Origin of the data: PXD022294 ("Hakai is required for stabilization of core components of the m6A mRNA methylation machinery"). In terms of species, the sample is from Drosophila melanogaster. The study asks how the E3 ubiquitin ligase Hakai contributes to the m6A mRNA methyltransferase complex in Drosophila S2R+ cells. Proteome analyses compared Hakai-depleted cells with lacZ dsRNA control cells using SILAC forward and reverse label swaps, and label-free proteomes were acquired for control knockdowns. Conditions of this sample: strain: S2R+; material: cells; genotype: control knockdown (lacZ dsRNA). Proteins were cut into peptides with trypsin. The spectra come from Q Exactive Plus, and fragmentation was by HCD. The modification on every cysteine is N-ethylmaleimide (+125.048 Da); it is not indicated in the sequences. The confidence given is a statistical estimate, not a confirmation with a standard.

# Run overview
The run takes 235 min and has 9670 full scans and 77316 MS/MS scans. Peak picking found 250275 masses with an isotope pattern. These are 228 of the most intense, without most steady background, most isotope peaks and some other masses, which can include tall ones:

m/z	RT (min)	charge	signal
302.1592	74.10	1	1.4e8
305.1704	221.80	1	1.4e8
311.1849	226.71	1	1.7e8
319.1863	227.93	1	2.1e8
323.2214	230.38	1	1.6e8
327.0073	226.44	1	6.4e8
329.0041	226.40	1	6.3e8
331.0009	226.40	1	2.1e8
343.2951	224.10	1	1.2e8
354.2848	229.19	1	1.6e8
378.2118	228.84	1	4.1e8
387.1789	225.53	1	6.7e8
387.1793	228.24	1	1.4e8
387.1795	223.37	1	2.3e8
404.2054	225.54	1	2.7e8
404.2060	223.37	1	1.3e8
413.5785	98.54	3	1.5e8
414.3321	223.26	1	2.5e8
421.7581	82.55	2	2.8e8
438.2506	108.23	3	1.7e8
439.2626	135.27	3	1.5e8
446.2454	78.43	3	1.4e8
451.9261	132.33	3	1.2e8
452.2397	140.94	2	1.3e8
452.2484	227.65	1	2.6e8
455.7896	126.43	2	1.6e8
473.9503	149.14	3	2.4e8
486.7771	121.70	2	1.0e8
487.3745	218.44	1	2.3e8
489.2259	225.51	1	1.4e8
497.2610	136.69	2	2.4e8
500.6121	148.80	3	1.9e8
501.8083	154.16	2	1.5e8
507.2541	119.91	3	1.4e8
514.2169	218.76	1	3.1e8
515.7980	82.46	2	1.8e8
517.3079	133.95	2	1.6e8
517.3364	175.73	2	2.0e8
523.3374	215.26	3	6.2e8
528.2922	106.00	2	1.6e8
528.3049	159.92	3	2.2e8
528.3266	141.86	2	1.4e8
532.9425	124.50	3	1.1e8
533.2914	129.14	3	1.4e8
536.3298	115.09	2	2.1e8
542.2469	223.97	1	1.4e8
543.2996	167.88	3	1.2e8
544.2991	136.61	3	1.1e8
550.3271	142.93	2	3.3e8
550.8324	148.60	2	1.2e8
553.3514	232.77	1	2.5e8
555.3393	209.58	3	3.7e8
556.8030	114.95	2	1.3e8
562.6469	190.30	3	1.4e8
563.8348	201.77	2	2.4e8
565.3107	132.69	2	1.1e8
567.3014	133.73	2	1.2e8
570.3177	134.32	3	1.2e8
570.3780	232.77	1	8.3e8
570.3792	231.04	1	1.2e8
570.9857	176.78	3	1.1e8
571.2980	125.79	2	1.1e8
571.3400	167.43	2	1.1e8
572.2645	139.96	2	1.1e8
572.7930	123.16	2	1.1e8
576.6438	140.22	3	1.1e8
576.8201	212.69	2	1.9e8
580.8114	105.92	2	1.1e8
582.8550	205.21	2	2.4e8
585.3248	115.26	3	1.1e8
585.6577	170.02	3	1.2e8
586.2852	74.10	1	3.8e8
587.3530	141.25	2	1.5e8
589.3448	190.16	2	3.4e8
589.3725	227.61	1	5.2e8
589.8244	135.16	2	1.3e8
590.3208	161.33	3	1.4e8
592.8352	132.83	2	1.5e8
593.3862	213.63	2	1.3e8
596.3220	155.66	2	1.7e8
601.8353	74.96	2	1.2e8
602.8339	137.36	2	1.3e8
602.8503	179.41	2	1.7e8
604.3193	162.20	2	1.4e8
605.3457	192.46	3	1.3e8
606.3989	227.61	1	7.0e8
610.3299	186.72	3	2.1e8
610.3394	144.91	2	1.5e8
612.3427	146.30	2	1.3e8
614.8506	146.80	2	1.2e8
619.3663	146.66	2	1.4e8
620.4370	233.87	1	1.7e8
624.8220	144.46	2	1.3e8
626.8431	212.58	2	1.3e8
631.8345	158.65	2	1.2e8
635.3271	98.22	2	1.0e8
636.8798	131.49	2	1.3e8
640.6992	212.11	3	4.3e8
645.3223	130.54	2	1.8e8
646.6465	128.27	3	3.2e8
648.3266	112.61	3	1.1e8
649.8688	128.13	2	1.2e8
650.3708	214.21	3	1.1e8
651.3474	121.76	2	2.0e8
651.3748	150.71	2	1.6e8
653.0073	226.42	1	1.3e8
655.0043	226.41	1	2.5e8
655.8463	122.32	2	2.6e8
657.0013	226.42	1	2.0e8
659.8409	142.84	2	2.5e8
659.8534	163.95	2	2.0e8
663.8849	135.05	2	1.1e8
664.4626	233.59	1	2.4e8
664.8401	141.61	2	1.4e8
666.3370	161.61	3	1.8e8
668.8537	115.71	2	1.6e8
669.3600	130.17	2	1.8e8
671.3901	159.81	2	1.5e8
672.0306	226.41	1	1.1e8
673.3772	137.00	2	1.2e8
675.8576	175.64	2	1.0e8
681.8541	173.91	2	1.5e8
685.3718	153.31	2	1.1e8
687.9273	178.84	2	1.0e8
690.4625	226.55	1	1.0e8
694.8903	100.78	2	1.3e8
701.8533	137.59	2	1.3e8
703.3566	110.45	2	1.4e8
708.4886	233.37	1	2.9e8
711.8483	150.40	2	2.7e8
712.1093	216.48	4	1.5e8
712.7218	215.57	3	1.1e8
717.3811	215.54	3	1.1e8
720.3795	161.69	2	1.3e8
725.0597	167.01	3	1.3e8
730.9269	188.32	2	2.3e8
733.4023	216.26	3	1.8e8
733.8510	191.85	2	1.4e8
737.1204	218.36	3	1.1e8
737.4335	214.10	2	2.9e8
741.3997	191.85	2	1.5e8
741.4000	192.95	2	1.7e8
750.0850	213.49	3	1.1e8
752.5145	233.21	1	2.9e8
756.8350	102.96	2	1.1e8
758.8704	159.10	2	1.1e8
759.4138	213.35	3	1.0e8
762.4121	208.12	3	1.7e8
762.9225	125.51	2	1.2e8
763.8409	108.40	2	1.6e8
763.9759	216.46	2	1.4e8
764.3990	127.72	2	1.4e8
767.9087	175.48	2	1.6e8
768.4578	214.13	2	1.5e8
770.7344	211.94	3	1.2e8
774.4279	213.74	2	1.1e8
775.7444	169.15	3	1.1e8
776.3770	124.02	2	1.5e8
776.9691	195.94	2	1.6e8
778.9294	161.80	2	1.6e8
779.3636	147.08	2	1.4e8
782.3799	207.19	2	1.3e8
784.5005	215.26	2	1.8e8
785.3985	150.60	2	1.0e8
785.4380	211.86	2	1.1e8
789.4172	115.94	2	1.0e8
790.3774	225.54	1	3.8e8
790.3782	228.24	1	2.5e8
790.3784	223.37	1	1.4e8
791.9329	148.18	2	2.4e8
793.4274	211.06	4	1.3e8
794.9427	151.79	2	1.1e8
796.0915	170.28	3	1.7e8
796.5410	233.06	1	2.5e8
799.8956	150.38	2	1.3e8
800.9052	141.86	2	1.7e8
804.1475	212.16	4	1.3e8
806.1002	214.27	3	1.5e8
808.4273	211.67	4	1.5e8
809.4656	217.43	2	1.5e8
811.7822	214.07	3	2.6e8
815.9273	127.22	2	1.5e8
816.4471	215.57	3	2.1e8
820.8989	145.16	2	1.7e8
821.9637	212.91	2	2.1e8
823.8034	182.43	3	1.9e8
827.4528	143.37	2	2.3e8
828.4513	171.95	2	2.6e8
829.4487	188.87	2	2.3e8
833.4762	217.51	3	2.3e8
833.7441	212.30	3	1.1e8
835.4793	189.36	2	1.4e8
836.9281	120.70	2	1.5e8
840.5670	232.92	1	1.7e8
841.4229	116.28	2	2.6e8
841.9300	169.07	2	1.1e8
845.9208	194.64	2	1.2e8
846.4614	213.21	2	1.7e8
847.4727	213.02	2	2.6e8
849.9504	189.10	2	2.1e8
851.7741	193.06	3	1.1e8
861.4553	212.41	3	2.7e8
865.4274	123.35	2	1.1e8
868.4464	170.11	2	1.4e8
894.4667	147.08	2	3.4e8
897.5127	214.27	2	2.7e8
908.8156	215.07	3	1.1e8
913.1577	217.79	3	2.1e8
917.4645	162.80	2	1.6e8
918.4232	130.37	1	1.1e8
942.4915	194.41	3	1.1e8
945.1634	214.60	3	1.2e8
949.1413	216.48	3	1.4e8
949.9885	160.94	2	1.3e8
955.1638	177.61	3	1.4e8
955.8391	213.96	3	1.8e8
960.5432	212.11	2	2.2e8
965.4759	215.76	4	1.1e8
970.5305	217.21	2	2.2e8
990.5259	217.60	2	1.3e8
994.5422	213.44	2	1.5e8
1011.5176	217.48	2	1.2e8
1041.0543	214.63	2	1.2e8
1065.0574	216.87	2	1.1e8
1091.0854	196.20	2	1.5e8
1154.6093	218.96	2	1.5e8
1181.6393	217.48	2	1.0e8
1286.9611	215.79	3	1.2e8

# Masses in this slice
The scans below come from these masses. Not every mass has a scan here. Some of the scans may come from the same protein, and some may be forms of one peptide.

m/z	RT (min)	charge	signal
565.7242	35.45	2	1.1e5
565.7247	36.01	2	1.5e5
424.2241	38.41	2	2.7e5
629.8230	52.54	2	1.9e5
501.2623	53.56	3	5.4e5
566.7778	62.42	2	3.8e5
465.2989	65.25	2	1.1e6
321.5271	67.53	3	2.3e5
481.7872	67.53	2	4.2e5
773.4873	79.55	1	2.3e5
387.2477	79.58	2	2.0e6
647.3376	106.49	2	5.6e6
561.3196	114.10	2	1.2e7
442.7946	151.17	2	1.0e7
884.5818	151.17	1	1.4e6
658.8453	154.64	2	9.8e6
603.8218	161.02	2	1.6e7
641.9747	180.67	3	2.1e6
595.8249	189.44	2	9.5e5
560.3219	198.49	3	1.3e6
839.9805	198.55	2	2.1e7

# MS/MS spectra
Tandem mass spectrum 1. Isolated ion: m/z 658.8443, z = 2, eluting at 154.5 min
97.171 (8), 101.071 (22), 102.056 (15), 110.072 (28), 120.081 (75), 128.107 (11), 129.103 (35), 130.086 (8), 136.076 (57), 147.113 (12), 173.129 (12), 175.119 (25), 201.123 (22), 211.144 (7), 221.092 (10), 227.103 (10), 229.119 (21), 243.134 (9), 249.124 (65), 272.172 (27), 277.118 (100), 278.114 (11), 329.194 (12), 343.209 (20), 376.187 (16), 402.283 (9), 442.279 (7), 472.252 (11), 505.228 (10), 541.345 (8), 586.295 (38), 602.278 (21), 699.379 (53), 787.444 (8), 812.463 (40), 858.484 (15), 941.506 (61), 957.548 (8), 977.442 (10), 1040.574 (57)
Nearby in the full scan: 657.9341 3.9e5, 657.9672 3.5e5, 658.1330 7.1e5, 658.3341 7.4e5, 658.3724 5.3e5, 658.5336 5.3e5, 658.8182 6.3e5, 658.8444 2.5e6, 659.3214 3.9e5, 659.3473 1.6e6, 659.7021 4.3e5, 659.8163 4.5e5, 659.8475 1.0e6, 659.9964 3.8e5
Top hit: FEVELLNEAPR
Confidence: 99%
Protein: DNA replication ATP-dependent helicase/nuclease (Dna2, Q8IRL9)
Peak labels:
- 102.056: imm E
- 120.081: imm F
- 175.119: y1
- 201.123: int(EV-CO)
- 229.119: int(EV)
- 243.134: int(EL)
- 249.124: a2
- 272.172: y2
- 277.118: b2
- 343.209: y3
- 376.187: b3
- 472.252: y4
- 505.228: b4
- 586.295: y5
- 699.379: y6
- 812.463: y7
- 941.506: y8
- 1040.574: y9

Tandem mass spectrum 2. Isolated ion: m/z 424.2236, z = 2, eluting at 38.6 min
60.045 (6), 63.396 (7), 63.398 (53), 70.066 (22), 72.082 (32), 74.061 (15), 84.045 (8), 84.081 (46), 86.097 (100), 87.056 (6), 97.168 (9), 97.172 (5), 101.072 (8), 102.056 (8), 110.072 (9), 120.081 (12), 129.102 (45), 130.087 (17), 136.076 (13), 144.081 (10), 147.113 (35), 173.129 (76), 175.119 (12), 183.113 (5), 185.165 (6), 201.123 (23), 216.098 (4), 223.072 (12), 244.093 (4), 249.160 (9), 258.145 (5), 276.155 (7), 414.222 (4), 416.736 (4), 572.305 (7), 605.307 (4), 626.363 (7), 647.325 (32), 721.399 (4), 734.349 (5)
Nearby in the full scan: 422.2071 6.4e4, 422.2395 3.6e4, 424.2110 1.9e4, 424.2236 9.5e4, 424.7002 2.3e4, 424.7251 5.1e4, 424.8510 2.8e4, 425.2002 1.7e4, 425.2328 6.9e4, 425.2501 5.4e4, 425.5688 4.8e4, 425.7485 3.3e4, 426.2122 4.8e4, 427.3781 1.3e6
Top hit: ISELEEK
Confidence: 35%
Next best: TVEELEK (30%); SILEEEK (10%); anything else (25%)
The evidence is split between these peptides.
Peak labels for the leading candidate:
- 60.045: imm S
- 84.045: imm E-H2O
- 84.081: imm K-NH3
- 86.097: imm L/I
- 102.056: imm E
- 129.102: y1-H2O
- 130.087: y1-NH3
- 147.113: y1
- 173.129: a2
- 183.113: b2-H2O
- 201.123: b2
- 258.145: y2-H2O
- 276.155: y2
- 647.325: y5

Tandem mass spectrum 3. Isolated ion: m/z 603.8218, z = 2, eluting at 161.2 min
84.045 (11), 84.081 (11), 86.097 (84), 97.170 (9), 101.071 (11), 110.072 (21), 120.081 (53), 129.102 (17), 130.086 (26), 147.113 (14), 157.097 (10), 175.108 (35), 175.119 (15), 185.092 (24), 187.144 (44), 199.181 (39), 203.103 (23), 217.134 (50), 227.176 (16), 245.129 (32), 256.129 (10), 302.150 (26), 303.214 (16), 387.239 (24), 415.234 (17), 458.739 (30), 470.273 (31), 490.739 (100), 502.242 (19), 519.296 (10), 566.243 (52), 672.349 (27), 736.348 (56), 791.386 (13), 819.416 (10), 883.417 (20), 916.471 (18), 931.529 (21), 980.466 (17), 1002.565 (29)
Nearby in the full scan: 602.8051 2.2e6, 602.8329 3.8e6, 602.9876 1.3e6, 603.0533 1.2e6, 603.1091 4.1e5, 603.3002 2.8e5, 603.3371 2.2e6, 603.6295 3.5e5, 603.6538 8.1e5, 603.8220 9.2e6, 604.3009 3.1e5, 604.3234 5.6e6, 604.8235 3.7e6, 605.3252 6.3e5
Top hit: LLPFGLPM(ox)M(ox)R
Confidence: 99%
Protein: DNA replication ATP-dependent helicase/nuclease (Dna2, Q8IRL9)
Peak labels:
- 86.097: imm L/I
- 120.081: imm F
- 175.119: y1
- 199.181: a2
- 217.134: int(PF-CO)
- 227.176: b2
- 245.129: int(PF)
- 302.150: int(PFG)
- 415.234: int(LPFG)
- 458.739: y8-CH4SO²⁺
- 490.739: y8²⁺
- 502.242: y4-CH4SO
- 566.243: y4
- 672.349: y6-CH4SO
- 736.348: y6
- 819.416: y7-CH4SO
- 883.417: y7
- 916.471: y8-CH4SO
- 980.466: y8

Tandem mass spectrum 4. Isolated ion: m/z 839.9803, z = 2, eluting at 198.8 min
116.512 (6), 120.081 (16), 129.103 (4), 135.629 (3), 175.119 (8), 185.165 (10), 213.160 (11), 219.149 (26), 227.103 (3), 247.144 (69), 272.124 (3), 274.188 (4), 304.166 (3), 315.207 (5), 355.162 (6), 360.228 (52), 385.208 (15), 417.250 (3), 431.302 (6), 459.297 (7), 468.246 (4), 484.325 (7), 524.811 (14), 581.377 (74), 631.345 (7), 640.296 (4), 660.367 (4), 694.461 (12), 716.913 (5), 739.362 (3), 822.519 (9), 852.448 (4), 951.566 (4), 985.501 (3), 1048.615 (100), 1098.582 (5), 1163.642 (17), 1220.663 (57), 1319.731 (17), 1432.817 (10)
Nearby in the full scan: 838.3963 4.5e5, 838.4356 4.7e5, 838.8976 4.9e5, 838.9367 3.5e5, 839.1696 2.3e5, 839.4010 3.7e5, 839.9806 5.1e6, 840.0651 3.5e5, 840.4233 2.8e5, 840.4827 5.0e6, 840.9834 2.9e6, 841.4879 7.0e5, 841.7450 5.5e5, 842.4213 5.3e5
Top hit: FVLVGDPEQLPPIVR
Confidence: 99%
Protein: DNA replication ATP-dependent helicase/nuclease (Dna2, Q8IRL9)
Peak labels:
- 120.081: imm F
- 175.119: y1
- 185.165: int(VL-CO)
- 213.160: int(VL)
- 219.149: a2
- 227.103: int(PE)
- 247.144: b2
- 272.124: int(VGD)
- 274.188: y2
- 355.162: int(PEQ)
- 360.228: b3
- 385.208: int(LVGD)
- 431.302: a4
- 459.297: b4
- 468.246: int(PEQL)
- 484.325: y4
- 524.811: y9²⁺
- 581.377: y5
- 631.345: b6
- 660.367: y12²⁺
- 694.461: y6
- 716.913: y13²⁺
- 822.519: y7
- 951.566: y8
- 985.501: b9
- 1048.615: y9
- 1098.582: b10
- 1163.642: y10
- 1220.663: y11
- 1319.731: y12
- 1432.817: y13

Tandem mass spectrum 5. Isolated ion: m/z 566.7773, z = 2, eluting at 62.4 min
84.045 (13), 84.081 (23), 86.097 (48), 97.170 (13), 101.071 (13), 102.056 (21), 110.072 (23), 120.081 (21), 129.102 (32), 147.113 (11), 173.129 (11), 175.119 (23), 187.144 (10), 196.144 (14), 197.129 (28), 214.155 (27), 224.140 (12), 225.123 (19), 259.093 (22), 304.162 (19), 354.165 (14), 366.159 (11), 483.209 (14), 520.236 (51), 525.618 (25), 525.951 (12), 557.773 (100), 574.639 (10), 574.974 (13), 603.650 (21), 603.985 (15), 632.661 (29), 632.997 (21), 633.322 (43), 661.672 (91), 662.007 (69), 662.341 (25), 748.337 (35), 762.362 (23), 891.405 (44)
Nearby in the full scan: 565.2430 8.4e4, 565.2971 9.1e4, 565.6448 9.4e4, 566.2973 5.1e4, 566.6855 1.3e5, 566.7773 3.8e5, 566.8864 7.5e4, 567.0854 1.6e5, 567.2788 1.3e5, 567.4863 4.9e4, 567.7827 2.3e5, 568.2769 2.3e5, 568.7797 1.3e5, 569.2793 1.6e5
Top hit: QLEEISEER
Confidence: 99%
Protein: DNA replication ATP-dependent helicase/nuclease (Dna2, Q8IRL9)
Peak labels:
- 84.045: imm E-H2O
- 86.097: imm L/I
- 101.071: a1
- 102.056: imm E
- 175.119: y1
- 214.155: a2
- 224.140: b2-H2O
- 225.123: b2-NH3
- 259.093: int(EE)
- 304.162: y2
- 354.165: b3-NH3
- 483.209: b4-NH3
- 520.236: y4
- 557.773: prec-H2O²⁺
- 633.322: y5
- 762.362: y6
- 891.405: y7

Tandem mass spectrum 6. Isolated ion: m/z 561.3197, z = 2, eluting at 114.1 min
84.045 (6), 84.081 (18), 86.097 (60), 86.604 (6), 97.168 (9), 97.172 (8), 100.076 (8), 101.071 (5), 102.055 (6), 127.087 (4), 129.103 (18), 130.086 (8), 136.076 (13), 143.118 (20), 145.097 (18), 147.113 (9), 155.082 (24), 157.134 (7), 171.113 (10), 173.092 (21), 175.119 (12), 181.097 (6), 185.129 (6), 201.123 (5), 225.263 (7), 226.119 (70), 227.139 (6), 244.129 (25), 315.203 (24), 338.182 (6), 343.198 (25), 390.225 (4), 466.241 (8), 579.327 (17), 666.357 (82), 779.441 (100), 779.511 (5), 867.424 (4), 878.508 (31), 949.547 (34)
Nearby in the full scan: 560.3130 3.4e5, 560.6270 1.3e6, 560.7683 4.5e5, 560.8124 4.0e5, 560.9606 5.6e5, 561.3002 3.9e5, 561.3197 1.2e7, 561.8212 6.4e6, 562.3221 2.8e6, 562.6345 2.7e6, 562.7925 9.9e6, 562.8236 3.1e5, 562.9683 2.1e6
Top hit: ATAVLSLQYR
Confidence: 99%
Protein: DNA replication ATP-dependent helicase/nuclease (Dna2, Q8IRL9)
Peak labels:
- 84.045: imm Q-NH3
- 86.097: imm L/I
- 101.071: imm Q
- 136.076: imm Y
- 143.118: int(AV-CO)
- 145.097: a2
- 155.082: b2-H2O
- 171.113: int(AV)
- 173.092: b2
- 175.119: y1
- 201.123: int(LS)
- 226.119: b3-H2O
- 244.129: b3
- 315.203: a4
- 338.182: y2
- 343.198: b4
- 390.225: y6²⁺
- 466.241: y3
- 579.327: y4
- 666.357: y5
- 779.441: y6
- 878.508: y7
- 949.547: y8

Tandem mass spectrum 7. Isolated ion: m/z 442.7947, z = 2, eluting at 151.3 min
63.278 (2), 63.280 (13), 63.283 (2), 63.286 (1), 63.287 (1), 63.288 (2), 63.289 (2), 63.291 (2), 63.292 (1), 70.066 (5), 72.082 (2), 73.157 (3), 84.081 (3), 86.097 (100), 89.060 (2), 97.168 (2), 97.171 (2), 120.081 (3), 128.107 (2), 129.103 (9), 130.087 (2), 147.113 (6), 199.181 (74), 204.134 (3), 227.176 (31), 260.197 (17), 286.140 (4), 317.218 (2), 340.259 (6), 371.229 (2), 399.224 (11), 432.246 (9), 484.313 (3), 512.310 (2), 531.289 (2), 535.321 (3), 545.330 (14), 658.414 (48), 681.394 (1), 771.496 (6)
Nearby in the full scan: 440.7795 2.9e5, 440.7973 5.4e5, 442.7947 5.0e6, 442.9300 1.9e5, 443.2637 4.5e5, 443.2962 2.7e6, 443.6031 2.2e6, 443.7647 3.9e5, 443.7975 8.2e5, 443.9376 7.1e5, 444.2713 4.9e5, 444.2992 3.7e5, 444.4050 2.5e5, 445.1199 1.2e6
Top hit: LILLGDIK
Confidence: 98%
Protein: DNA replication ATP-dependent helicase/nuclease (Dna2, Q8IRL9)
Peak labels:
- 84.081: imm K-NH3
- 86.097: imm L/I
- 129.103: y1-H2O
- 130.087: y1-NH3
- 147.113: y1
- 199.181: a2
- 227.176: b2
- 260.197: y2
- 286.140: int(LGD)
- 340.259: b3
- 399.224: int(LLGD)
- 432.246: y4
- 545.330: y5
- 658.414: y6
- 771.496: y7

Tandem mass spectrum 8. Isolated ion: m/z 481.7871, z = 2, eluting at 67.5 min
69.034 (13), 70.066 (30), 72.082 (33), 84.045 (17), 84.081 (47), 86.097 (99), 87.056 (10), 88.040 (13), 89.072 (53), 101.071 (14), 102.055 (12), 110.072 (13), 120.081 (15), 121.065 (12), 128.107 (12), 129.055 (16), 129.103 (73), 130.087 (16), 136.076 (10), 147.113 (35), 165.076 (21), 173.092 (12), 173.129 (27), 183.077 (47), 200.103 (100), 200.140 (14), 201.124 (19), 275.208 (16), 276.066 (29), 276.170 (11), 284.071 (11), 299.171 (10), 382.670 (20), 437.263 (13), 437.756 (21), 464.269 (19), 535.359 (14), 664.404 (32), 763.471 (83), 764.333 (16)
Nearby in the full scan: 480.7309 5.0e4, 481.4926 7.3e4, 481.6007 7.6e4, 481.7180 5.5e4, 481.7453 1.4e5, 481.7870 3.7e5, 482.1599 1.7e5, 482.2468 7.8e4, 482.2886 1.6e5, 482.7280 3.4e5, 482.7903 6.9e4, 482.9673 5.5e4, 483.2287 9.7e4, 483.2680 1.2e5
Top hit: AQVELFKK
Confidence: 99%
Protein: DNA replication ATP-dependent helicase/nuclease (Dna2, Q8IRL9)
Peak labels:
- 72.082: imm V
- 84.045: imm E-H2O
- 84.081: imm K-NH3
- 86.097: imm L/I
- 101.071: imm Q
- 102.055: imm E
- 120.081: imm F
- 129.103: y1-H2O
- 130.087: y1-NH3
- 147.113: y1
- 183.077: b2-NH3
- 200.103: b2
- 275.208: y2
- 276.170: int(FK)
- 299.171: b3
- 437.263: y7-H2O²⁺
- 437.756: y7-NH3²⁺
- 535.359: y4
- 664.404: y5
- 763.471: y6

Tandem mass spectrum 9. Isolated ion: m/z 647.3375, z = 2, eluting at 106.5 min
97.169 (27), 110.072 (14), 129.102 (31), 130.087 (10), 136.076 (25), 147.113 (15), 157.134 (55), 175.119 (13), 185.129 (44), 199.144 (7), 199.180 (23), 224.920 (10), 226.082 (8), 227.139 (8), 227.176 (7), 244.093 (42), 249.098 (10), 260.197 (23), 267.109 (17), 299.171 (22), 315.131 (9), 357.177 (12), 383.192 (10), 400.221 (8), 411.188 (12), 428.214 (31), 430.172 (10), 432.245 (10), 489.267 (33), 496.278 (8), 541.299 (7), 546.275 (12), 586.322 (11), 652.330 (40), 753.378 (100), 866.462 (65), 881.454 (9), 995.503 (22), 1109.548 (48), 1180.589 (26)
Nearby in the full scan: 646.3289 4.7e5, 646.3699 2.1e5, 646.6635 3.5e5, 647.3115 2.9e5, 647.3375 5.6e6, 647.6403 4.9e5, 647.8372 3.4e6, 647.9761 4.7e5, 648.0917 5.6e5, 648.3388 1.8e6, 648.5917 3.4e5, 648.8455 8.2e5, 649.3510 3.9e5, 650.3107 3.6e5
Top hit: LANELTYGGDLK
Confidence: 99%
Protein: DNA replication ATP-dependent helicase/nuclease (Dna2, Q8IRL9)
Peak labels:
- 129.102: y1-H2O
- 130.087: y1-NH3
- 136.076: imm Y
- 147.113: y1
- 157.134: a2
- 185.129: b2
- 226.082: int(NE-H2O)
- 244.093: int(NE)
- 260.197: y2
- 299.171: b3
- 315.131: int(ANE)
- 357.177: int(NEL)
- 400.221: a4
- 411.188: b4-NH3
- 428.214: b4
- 432.245: y4
- 489.267: y5
- 541.299: b5
- 546.275: y10-H2O²⁺
- 652.330: y6
- 753.378: y7
- 866.462: y8
- 995.503: y9
- 1109.548: y10
- 1180.589: y11

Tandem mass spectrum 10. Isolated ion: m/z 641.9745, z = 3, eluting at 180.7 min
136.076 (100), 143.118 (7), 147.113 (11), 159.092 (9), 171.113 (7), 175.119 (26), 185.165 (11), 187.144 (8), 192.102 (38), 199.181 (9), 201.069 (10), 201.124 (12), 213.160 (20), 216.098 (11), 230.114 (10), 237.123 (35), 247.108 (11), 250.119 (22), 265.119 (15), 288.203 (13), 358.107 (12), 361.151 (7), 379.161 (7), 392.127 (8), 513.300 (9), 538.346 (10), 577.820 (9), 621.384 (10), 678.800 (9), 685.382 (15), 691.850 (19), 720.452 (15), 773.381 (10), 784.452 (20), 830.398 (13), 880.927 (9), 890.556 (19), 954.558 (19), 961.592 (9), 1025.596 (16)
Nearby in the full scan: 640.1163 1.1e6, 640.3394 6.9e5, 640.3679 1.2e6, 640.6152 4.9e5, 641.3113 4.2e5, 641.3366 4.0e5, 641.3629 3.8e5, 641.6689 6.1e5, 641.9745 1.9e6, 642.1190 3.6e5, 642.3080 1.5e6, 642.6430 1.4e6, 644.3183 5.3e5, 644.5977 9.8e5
Top hit: YTNYCEAGIVM(ox)HLLR
Confidence: 99%
Protein: DNA replication ATP-dependent helicase/nuclease (Dna2, Q8IRL9)
Peak labels:
- 136.076: imm Y
- 143.118: int(GI-CO)
- 171.113: int(GI)
- 175.119: y1
- 185.165: int(IV-CO)
- 213.160: int(IV)
- 216.098: int(TN)
- 237.123: a2
- 247.108: b2-H2O
- 265.119: b2
- 288.203: y2
- 358.107: int(CE)
- 361.151: b3-H2O
- 379.161: b3
- 392.127: int(YC)
- 513.300: y9²⁺
- 538.346: y4
- 577.820: y10²⁺
- 621.384: y5-CH4SO
- 685.382: y5
- 691.850: y11²⁺
- 720.452: y6-CH4SO
- 773.381: y12²⁺
- 784.452: y6
- 830.398: y13²⁺
- 880.927: y14²⁺
- 890.556: y8-CH4SO
- 954.558: y8
- 961.592: y9-CH4SO
- 1025.596: y9

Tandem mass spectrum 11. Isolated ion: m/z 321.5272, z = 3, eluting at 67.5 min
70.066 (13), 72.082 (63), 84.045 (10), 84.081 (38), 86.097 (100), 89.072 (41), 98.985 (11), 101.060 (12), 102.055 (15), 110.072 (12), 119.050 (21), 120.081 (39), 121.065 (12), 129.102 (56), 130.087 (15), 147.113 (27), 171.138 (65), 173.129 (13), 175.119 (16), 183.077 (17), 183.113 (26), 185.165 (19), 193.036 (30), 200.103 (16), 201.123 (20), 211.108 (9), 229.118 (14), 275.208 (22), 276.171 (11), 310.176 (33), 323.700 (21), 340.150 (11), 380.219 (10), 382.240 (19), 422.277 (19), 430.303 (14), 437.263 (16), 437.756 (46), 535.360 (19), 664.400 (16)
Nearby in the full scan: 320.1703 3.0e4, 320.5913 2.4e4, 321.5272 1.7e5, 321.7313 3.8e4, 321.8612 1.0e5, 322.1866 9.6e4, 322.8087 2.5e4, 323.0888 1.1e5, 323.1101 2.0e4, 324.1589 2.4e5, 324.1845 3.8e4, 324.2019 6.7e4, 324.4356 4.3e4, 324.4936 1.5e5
Same neutral mass as scan 8, in a different charge state and at about the same time. Recurring here: scan 8's b2, y1, y2, y4 and y5.
Top hit: AQVELFKK
Confidence: 99%
Protein: DNA replication ATP-dependent helicase/nuclease (Dna2, Q8IRL9)
Peak labels:
- 72.082: imm V
- 84.045: imm E-H2O
- 84.081: imm K-NH3
- 86.097: imm L/I
- 102.055: imm E
- 120.081: imm F
- 129.102: y1-H2O
- 130.087: y1-NH3
- 147.113: y1
- 183.077: b2-NH3
- 200.103: b2
- 201.123: int(VE-CO)
- 211.108: int(VE-H2O)
- 229.118: int(VE)
- 275.208: y2
- 276.171: int(FK)
- 323.700: y5-H2O²⁺
- 382.240: y6²⁺
- 422.277: y3
- 437.263: y7-H2O²⁺
- 437.756: y7-NH3²⁺
- 535.360: y4
- 664.400: y5

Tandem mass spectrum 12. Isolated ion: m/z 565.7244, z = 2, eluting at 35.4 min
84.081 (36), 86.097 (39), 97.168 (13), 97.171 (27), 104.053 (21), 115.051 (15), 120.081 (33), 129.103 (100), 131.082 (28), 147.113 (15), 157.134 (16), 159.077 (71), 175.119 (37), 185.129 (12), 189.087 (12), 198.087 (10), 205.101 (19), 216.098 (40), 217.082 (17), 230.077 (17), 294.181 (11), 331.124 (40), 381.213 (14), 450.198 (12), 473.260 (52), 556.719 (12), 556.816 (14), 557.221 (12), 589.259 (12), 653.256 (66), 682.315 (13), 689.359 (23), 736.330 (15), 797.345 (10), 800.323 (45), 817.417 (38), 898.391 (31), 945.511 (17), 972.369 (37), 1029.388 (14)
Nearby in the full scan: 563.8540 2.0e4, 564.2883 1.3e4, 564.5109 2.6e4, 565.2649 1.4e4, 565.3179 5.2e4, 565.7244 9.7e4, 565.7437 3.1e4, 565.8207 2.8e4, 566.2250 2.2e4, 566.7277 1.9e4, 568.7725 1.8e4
Top hit: TGGDFSDM(ox)ER
Confidence: 99%
Protein: DNA replication ATP-dependent helicase/nuclease (Dna2, Q8IRL9)
Peak labels:
- 104.053: imm M
- 115.051: int(GG)
- 120.081: imm F
- 131.082: a2
- 159.077: b2
- 175.119: y1
- 198.087: b3-H2O
- 216.098: b3
- 230.077: int(GGD)
- 331.124: b4
- 556.719: prec-H2O²⁺
- 557.221: prec-H2O²⁺ iso1
- 589.259: y5-CH4SO
- 653.256: y5
- 736.330: y6-CH4SO
- 800.323: y6
- 972.369: y8
- 1029.388: y9

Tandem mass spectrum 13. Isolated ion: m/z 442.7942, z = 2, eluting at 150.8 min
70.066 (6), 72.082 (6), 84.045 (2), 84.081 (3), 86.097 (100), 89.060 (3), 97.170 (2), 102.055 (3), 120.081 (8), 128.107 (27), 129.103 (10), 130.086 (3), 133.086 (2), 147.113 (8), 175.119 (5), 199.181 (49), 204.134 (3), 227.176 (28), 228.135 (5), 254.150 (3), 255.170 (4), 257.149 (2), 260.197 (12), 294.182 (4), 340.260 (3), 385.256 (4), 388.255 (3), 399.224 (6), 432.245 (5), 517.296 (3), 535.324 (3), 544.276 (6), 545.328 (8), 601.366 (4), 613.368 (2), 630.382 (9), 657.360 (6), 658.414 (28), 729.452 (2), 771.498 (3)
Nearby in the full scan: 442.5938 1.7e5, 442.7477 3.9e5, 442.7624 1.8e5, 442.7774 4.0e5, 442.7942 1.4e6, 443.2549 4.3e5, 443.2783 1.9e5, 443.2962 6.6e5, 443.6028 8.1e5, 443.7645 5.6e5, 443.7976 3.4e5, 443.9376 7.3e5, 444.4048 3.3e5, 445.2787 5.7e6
Same precursor as scan 7 and at about the same time. Recurring here: scan 7's b2, b3, y1, y2, y4, y5, y6 and y7.
Top hit: LILLGDIK
Confidence: 99%
Protein: DNA replication ATP-dependent helicase/nuclease (Dna2, Q8IRL9)
Peak labels:
- 84.081: imm K-NH3
- 86.097: imm L/I
- 129.103: y1-H2O
- 130.086: y1-NH3
- 147.113: y1
- 199.181: a2
- 227.176: b2
- 260.197: y2
- 340.260: b3
- 399.224: int(LLGD)
- 432.245: y4
- 545.328: y5
- 658.414: y6
- 771.498: y7

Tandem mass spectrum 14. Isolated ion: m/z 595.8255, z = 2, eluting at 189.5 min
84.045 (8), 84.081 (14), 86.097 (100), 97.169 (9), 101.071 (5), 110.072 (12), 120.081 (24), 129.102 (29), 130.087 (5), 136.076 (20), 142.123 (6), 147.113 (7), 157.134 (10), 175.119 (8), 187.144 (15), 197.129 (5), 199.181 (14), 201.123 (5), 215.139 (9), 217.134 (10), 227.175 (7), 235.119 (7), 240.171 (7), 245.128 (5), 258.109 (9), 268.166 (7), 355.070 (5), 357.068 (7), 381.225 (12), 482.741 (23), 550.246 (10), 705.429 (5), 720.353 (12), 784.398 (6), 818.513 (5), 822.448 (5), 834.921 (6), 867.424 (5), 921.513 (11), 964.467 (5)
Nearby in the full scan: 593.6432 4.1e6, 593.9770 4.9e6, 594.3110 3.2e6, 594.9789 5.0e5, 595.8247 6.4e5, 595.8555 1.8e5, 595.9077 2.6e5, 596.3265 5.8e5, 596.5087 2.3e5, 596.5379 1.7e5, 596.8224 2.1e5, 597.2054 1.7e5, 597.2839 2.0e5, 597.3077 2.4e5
Relative to scan 3, the neutral mass is about 15.99 Da lighter. Shared peaks include scan 3's b2 and y1. Shifted by that mass, divided by the ion's charge: scan 3's y4 to 550.246, y6 to 720.353, y7 to 867.424, y8 to 964.467, y8²⁺ to 482.741.
Top hit: LLPFGLPM(ox)MR
Confidence: 50%
Next best: LLPFGLPMM(ox)R (45%)
The fragments leave the site open.
Protein: DNA replication ATP-dependent helicase/nuclease (Dna2, Q8IRL9)
Peak labels for the leading candidate:
- 86.097: imm L/I
- 120.081: imm F
- 175.119: y1
- 199.181: a2
- 217.134: int(PF-CO)
- 227.175: b2
- 245.128: int(PF)
- 268.166: int(GLP)
- 482.741: y8²⁺
- 550.246: y4
- 720.353: y6
- 867.424: y7
- 964.467: y8

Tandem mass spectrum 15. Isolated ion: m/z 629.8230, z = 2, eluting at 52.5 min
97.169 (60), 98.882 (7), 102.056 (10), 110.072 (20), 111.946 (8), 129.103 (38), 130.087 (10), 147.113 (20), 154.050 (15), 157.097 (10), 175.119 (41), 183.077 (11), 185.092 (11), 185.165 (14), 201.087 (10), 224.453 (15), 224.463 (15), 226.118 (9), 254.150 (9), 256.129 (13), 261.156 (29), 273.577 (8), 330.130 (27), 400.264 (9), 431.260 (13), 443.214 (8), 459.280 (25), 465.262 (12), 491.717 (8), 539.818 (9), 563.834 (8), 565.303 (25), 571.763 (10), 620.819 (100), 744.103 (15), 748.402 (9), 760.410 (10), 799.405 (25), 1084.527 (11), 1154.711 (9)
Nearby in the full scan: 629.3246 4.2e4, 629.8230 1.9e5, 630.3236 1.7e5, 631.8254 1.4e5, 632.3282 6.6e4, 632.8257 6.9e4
Top hit: EAEILEDQRR
Confidence: 85%
Next best: anything else (15%)
Protein: DNA replication ATP-dependent helicase/nuclease (Dna2, Q8IRL9)
Peak labels:
- 102.056: a1
- 175.119: y1
- 183.077: b2-H2O
- 201.087: b2
- 330.130: b3
- 443.214: b4
- 459.280: y3
- 465.262: y7²⁺
- 565.303: y9²⁺
- 620.819: prec-H2O²⁺
- 799.405: y6-NH3
- 1084.527: b9

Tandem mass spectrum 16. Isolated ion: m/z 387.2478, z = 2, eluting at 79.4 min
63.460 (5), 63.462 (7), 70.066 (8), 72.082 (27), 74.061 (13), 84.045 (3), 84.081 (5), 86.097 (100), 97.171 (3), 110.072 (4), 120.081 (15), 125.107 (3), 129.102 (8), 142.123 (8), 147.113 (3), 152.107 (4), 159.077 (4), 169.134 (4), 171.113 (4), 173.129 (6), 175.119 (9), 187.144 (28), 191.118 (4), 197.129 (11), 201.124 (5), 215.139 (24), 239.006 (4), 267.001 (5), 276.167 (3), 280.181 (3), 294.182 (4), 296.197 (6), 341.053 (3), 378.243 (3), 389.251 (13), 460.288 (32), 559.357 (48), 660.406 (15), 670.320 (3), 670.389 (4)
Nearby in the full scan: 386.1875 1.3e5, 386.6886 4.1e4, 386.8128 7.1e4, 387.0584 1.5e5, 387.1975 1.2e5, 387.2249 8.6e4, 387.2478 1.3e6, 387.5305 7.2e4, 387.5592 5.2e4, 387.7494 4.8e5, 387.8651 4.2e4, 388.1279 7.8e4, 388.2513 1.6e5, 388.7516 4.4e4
Top hit: LTVAITR
Confidence: 99%
Protein: DNA replication ATP-dependent helicase/nuclease (Dna2, Q8IRL9)
Peak labels:
- 72.082: imm V
- 74.061: imm T
- 86.097: imm L/I
- 171.113: int(VA)
- 173.129: int(TV-CO)
- 175.119: y1
- 187.144: a2
- 197.129: b2-H2O
- 201.124: int(TV)
- 215.139: b2
- 276.167: y2
- 280.181: y5²⁺
- 296.197: b3-H2O
- 378.243: prec-H2O²⁺
- 389.251: y3
- 460.288: y4
- 559.357: y5
- 660.406: y6

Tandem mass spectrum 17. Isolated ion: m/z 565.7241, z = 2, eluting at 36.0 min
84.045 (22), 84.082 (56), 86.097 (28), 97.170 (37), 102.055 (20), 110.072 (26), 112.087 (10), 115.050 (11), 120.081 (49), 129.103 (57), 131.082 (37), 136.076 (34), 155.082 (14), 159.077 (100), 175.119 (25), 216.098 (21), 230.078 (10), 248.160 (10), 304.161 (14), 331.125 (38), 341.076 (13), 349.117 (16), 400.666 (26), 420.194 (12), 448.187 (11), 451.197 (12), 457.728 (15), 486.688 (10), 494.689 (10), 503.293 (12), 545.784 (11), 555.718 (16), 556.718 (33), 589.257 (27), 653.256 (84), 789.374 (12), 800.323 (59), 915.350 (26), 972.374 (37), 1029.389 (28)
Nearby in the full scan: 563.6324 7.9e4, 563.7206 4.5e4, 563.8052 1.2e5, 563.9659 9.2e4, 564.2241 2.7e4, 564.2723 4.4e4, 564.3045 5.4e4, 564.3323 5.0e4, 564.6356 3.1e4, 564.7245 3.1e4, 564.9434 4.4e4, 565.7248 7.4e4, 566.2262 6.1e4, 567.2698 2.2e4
Same precursor as scan 12. Shared peaks include scan 12's b2, b3, b4, y1, y5, y6, y8 and y9.
Top hit: TGGDFSDM(ox)ER
Confidence: 99%
Protein: DNA replication ATP-dependent helicase/nuclease (Dna2, Q8IRL9)
Peak labels:
- 84.045: imm E-H2O
- 102.055: imm E
- 112.087: imm R-NH3
- 115.050: int(GG)
- 120.081: imm F
- 131.082: a2
- 159.077: b2
- 175.119: y1
- 216.098: b3
- 230.078: int(GGD)
- 304.161: y2
- 331.125: b4
- 400.666: y6²⁺
- 451.197: y3
- 486.688: y8²⁺
- 556.718: prec-H2O²⁺
- 589.257: y5-CH4SO
- 653.256: y5
- 800.323: y6
- 915.350: y7
- 972.374: y8
- 1029.389: y9

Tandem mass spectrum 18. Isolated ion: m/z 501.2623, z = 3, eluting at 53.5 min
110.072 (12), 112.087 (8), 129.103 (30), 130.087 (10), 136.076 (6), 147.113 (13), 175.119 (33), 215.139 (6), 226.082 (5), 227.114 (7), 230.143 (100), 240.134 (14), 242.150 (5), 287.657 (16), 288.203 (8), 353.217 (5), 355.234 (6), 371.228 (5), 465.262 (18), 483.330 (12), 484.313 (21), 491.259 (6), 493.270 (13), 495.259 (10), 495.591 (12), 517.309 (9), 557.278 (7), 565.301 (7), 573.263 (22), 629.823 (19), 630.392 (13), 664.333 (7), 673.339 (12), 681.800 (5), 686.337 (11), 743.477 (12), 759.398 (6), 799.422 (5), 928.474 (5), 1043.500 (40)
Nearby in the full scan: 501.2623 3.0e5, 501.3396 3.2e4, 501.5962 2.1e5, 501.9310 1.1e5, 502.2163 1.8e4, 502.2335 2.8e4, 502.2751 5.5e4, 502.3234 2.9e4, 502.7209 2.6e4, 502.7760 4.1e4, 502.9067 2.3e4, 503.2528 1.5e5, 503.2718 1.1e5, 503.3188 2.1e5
Compared with scan 15, the neutral mass is about 243.13 Da heavier. Shared peaks include that scan's y1, y7²⁺ and y9²⁺. Shifted by that mass: that scan's b3 to 573.263 (b5 here).
Top hit: SREAEILEDQRR
Confidence: 99%
Protein: DNA replication ATP-dependent helicase/nuclease (Dna2, Q8IRL9)
Peak labels:
- 112.087: imm R-NH3
- 175.119: y1
- 227.114: b2-NH3
- 230.143: y3²⁺
- 287.657: y4²⁺
- 465.262: y7²⁺
- 495.259: prec-H2O³⁺
- 495.591: prec-NH3³⁺
- 557.278: y4-NH3
- 565.301: y9²⁺
- 573.263: b5
- 629.823: y10²⁺
- 664.333: b11²⁺
- 928.474: b8
- 1043.500: b9

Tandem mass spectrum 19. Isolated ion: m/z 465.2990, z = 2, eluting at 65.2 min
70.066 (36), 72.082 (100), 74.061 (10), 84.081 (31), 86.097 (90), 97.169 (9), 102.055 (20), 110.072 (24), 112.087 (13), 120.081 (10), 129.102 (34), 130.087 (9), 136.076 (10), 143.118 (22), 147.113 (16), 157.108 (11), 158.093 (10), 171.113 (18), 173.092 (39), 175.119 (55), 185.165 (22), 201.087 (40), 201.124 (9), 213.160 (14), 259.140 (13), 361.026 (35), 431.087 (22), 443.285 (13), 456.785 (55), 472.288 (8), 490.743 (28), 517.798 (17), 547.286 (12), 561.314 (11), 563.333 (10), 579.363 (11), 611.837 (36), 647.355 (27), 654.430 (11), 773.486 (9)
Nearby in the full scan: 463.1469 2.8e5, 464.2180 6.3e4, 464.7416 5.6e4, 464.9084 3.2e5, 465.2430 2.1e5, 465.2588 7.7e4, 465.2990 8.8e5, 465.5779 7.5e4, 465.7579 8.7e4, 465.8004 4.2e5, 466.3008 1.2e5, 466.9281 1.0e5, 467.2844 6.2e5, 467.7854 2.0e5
Top hit: RLTVAITR
Confidence: 90%
Protein: DNA replication ATP-dependent helicase/nuclease (Dna2, Q8IRL9)
Peak labels:
- 72.082: imm V
- 74.061: imm T
- 86.097: imm L/I
- 112.087: imm R-NH3
- 157.108: y1-H2O
- 158.093: y1-NH3
- 175.119: y1
- 259.140: y2-NH3
- 456.785: prec-NH3²⁺
- 654.430: b6
- 773.486: y7

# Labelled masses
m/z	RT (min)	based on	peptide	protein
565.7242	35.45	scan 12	TGGDFSDM(ox)ER	Dna2
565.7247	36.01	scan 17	TGGDFSDM(ox)ER	Dna2
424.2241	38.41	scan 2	ISELEEK (only a guess)	-
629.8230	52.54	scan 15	EAEILEDQRR	Dna2
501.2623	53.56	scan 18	SREAEILEDQRR	Dna2
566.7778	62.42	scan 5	QLEEISEER	Dna2
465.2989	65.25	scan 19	RLTVAITR	Dna2
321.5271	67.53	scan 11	AQVELFKK	Dna2
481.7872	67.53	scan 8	AQVELFKK	Dna2
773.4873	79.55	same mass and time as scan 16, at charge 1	LTVAITR	Dna2
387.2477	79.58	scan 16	LTVAITR	Dna2
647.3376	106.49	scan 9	LANELTYGGDLK	Dna2
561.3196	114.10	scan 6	ATAVLSLQYR	Dna2
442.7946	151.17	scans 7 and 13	LILLGDIK	Dna2
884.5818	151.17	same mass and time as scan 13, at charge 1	LILLGDIK	Dna2
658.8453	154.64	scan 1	FEVELLNEAPR	Dna2
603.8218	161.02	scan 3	LLPFGLPM(ox)M(ox)R	Dna2
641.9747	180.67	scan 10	YTNYCEAGIVM(ox)HLLR	Dna2
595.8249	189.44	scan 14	LLPFGLPM(ox)MR (site uncertain)	Dna2
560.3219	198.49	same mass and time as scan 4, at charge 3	FVLVGDPEQLPPIVR	Dna2
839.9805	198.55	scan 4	FVLVGDPEQLPPIVR	Dna2

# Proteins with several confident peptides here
- Scans 1, 3, 4, 5, 6, 7, 8, 9, 10, 11, 12, 13, 14, 15, 16, 17, 18 and 19: 14 peptides of DNA replication ATP-dependent helicase/nuclease (Dna2, Q8IRL9). These scans cover residues 700-709, 719-727, 791-805, 827-836, 844-855, 866-876, 942-956, 976-983, 1015-1043 and 1048-1055 of its 1100 residues.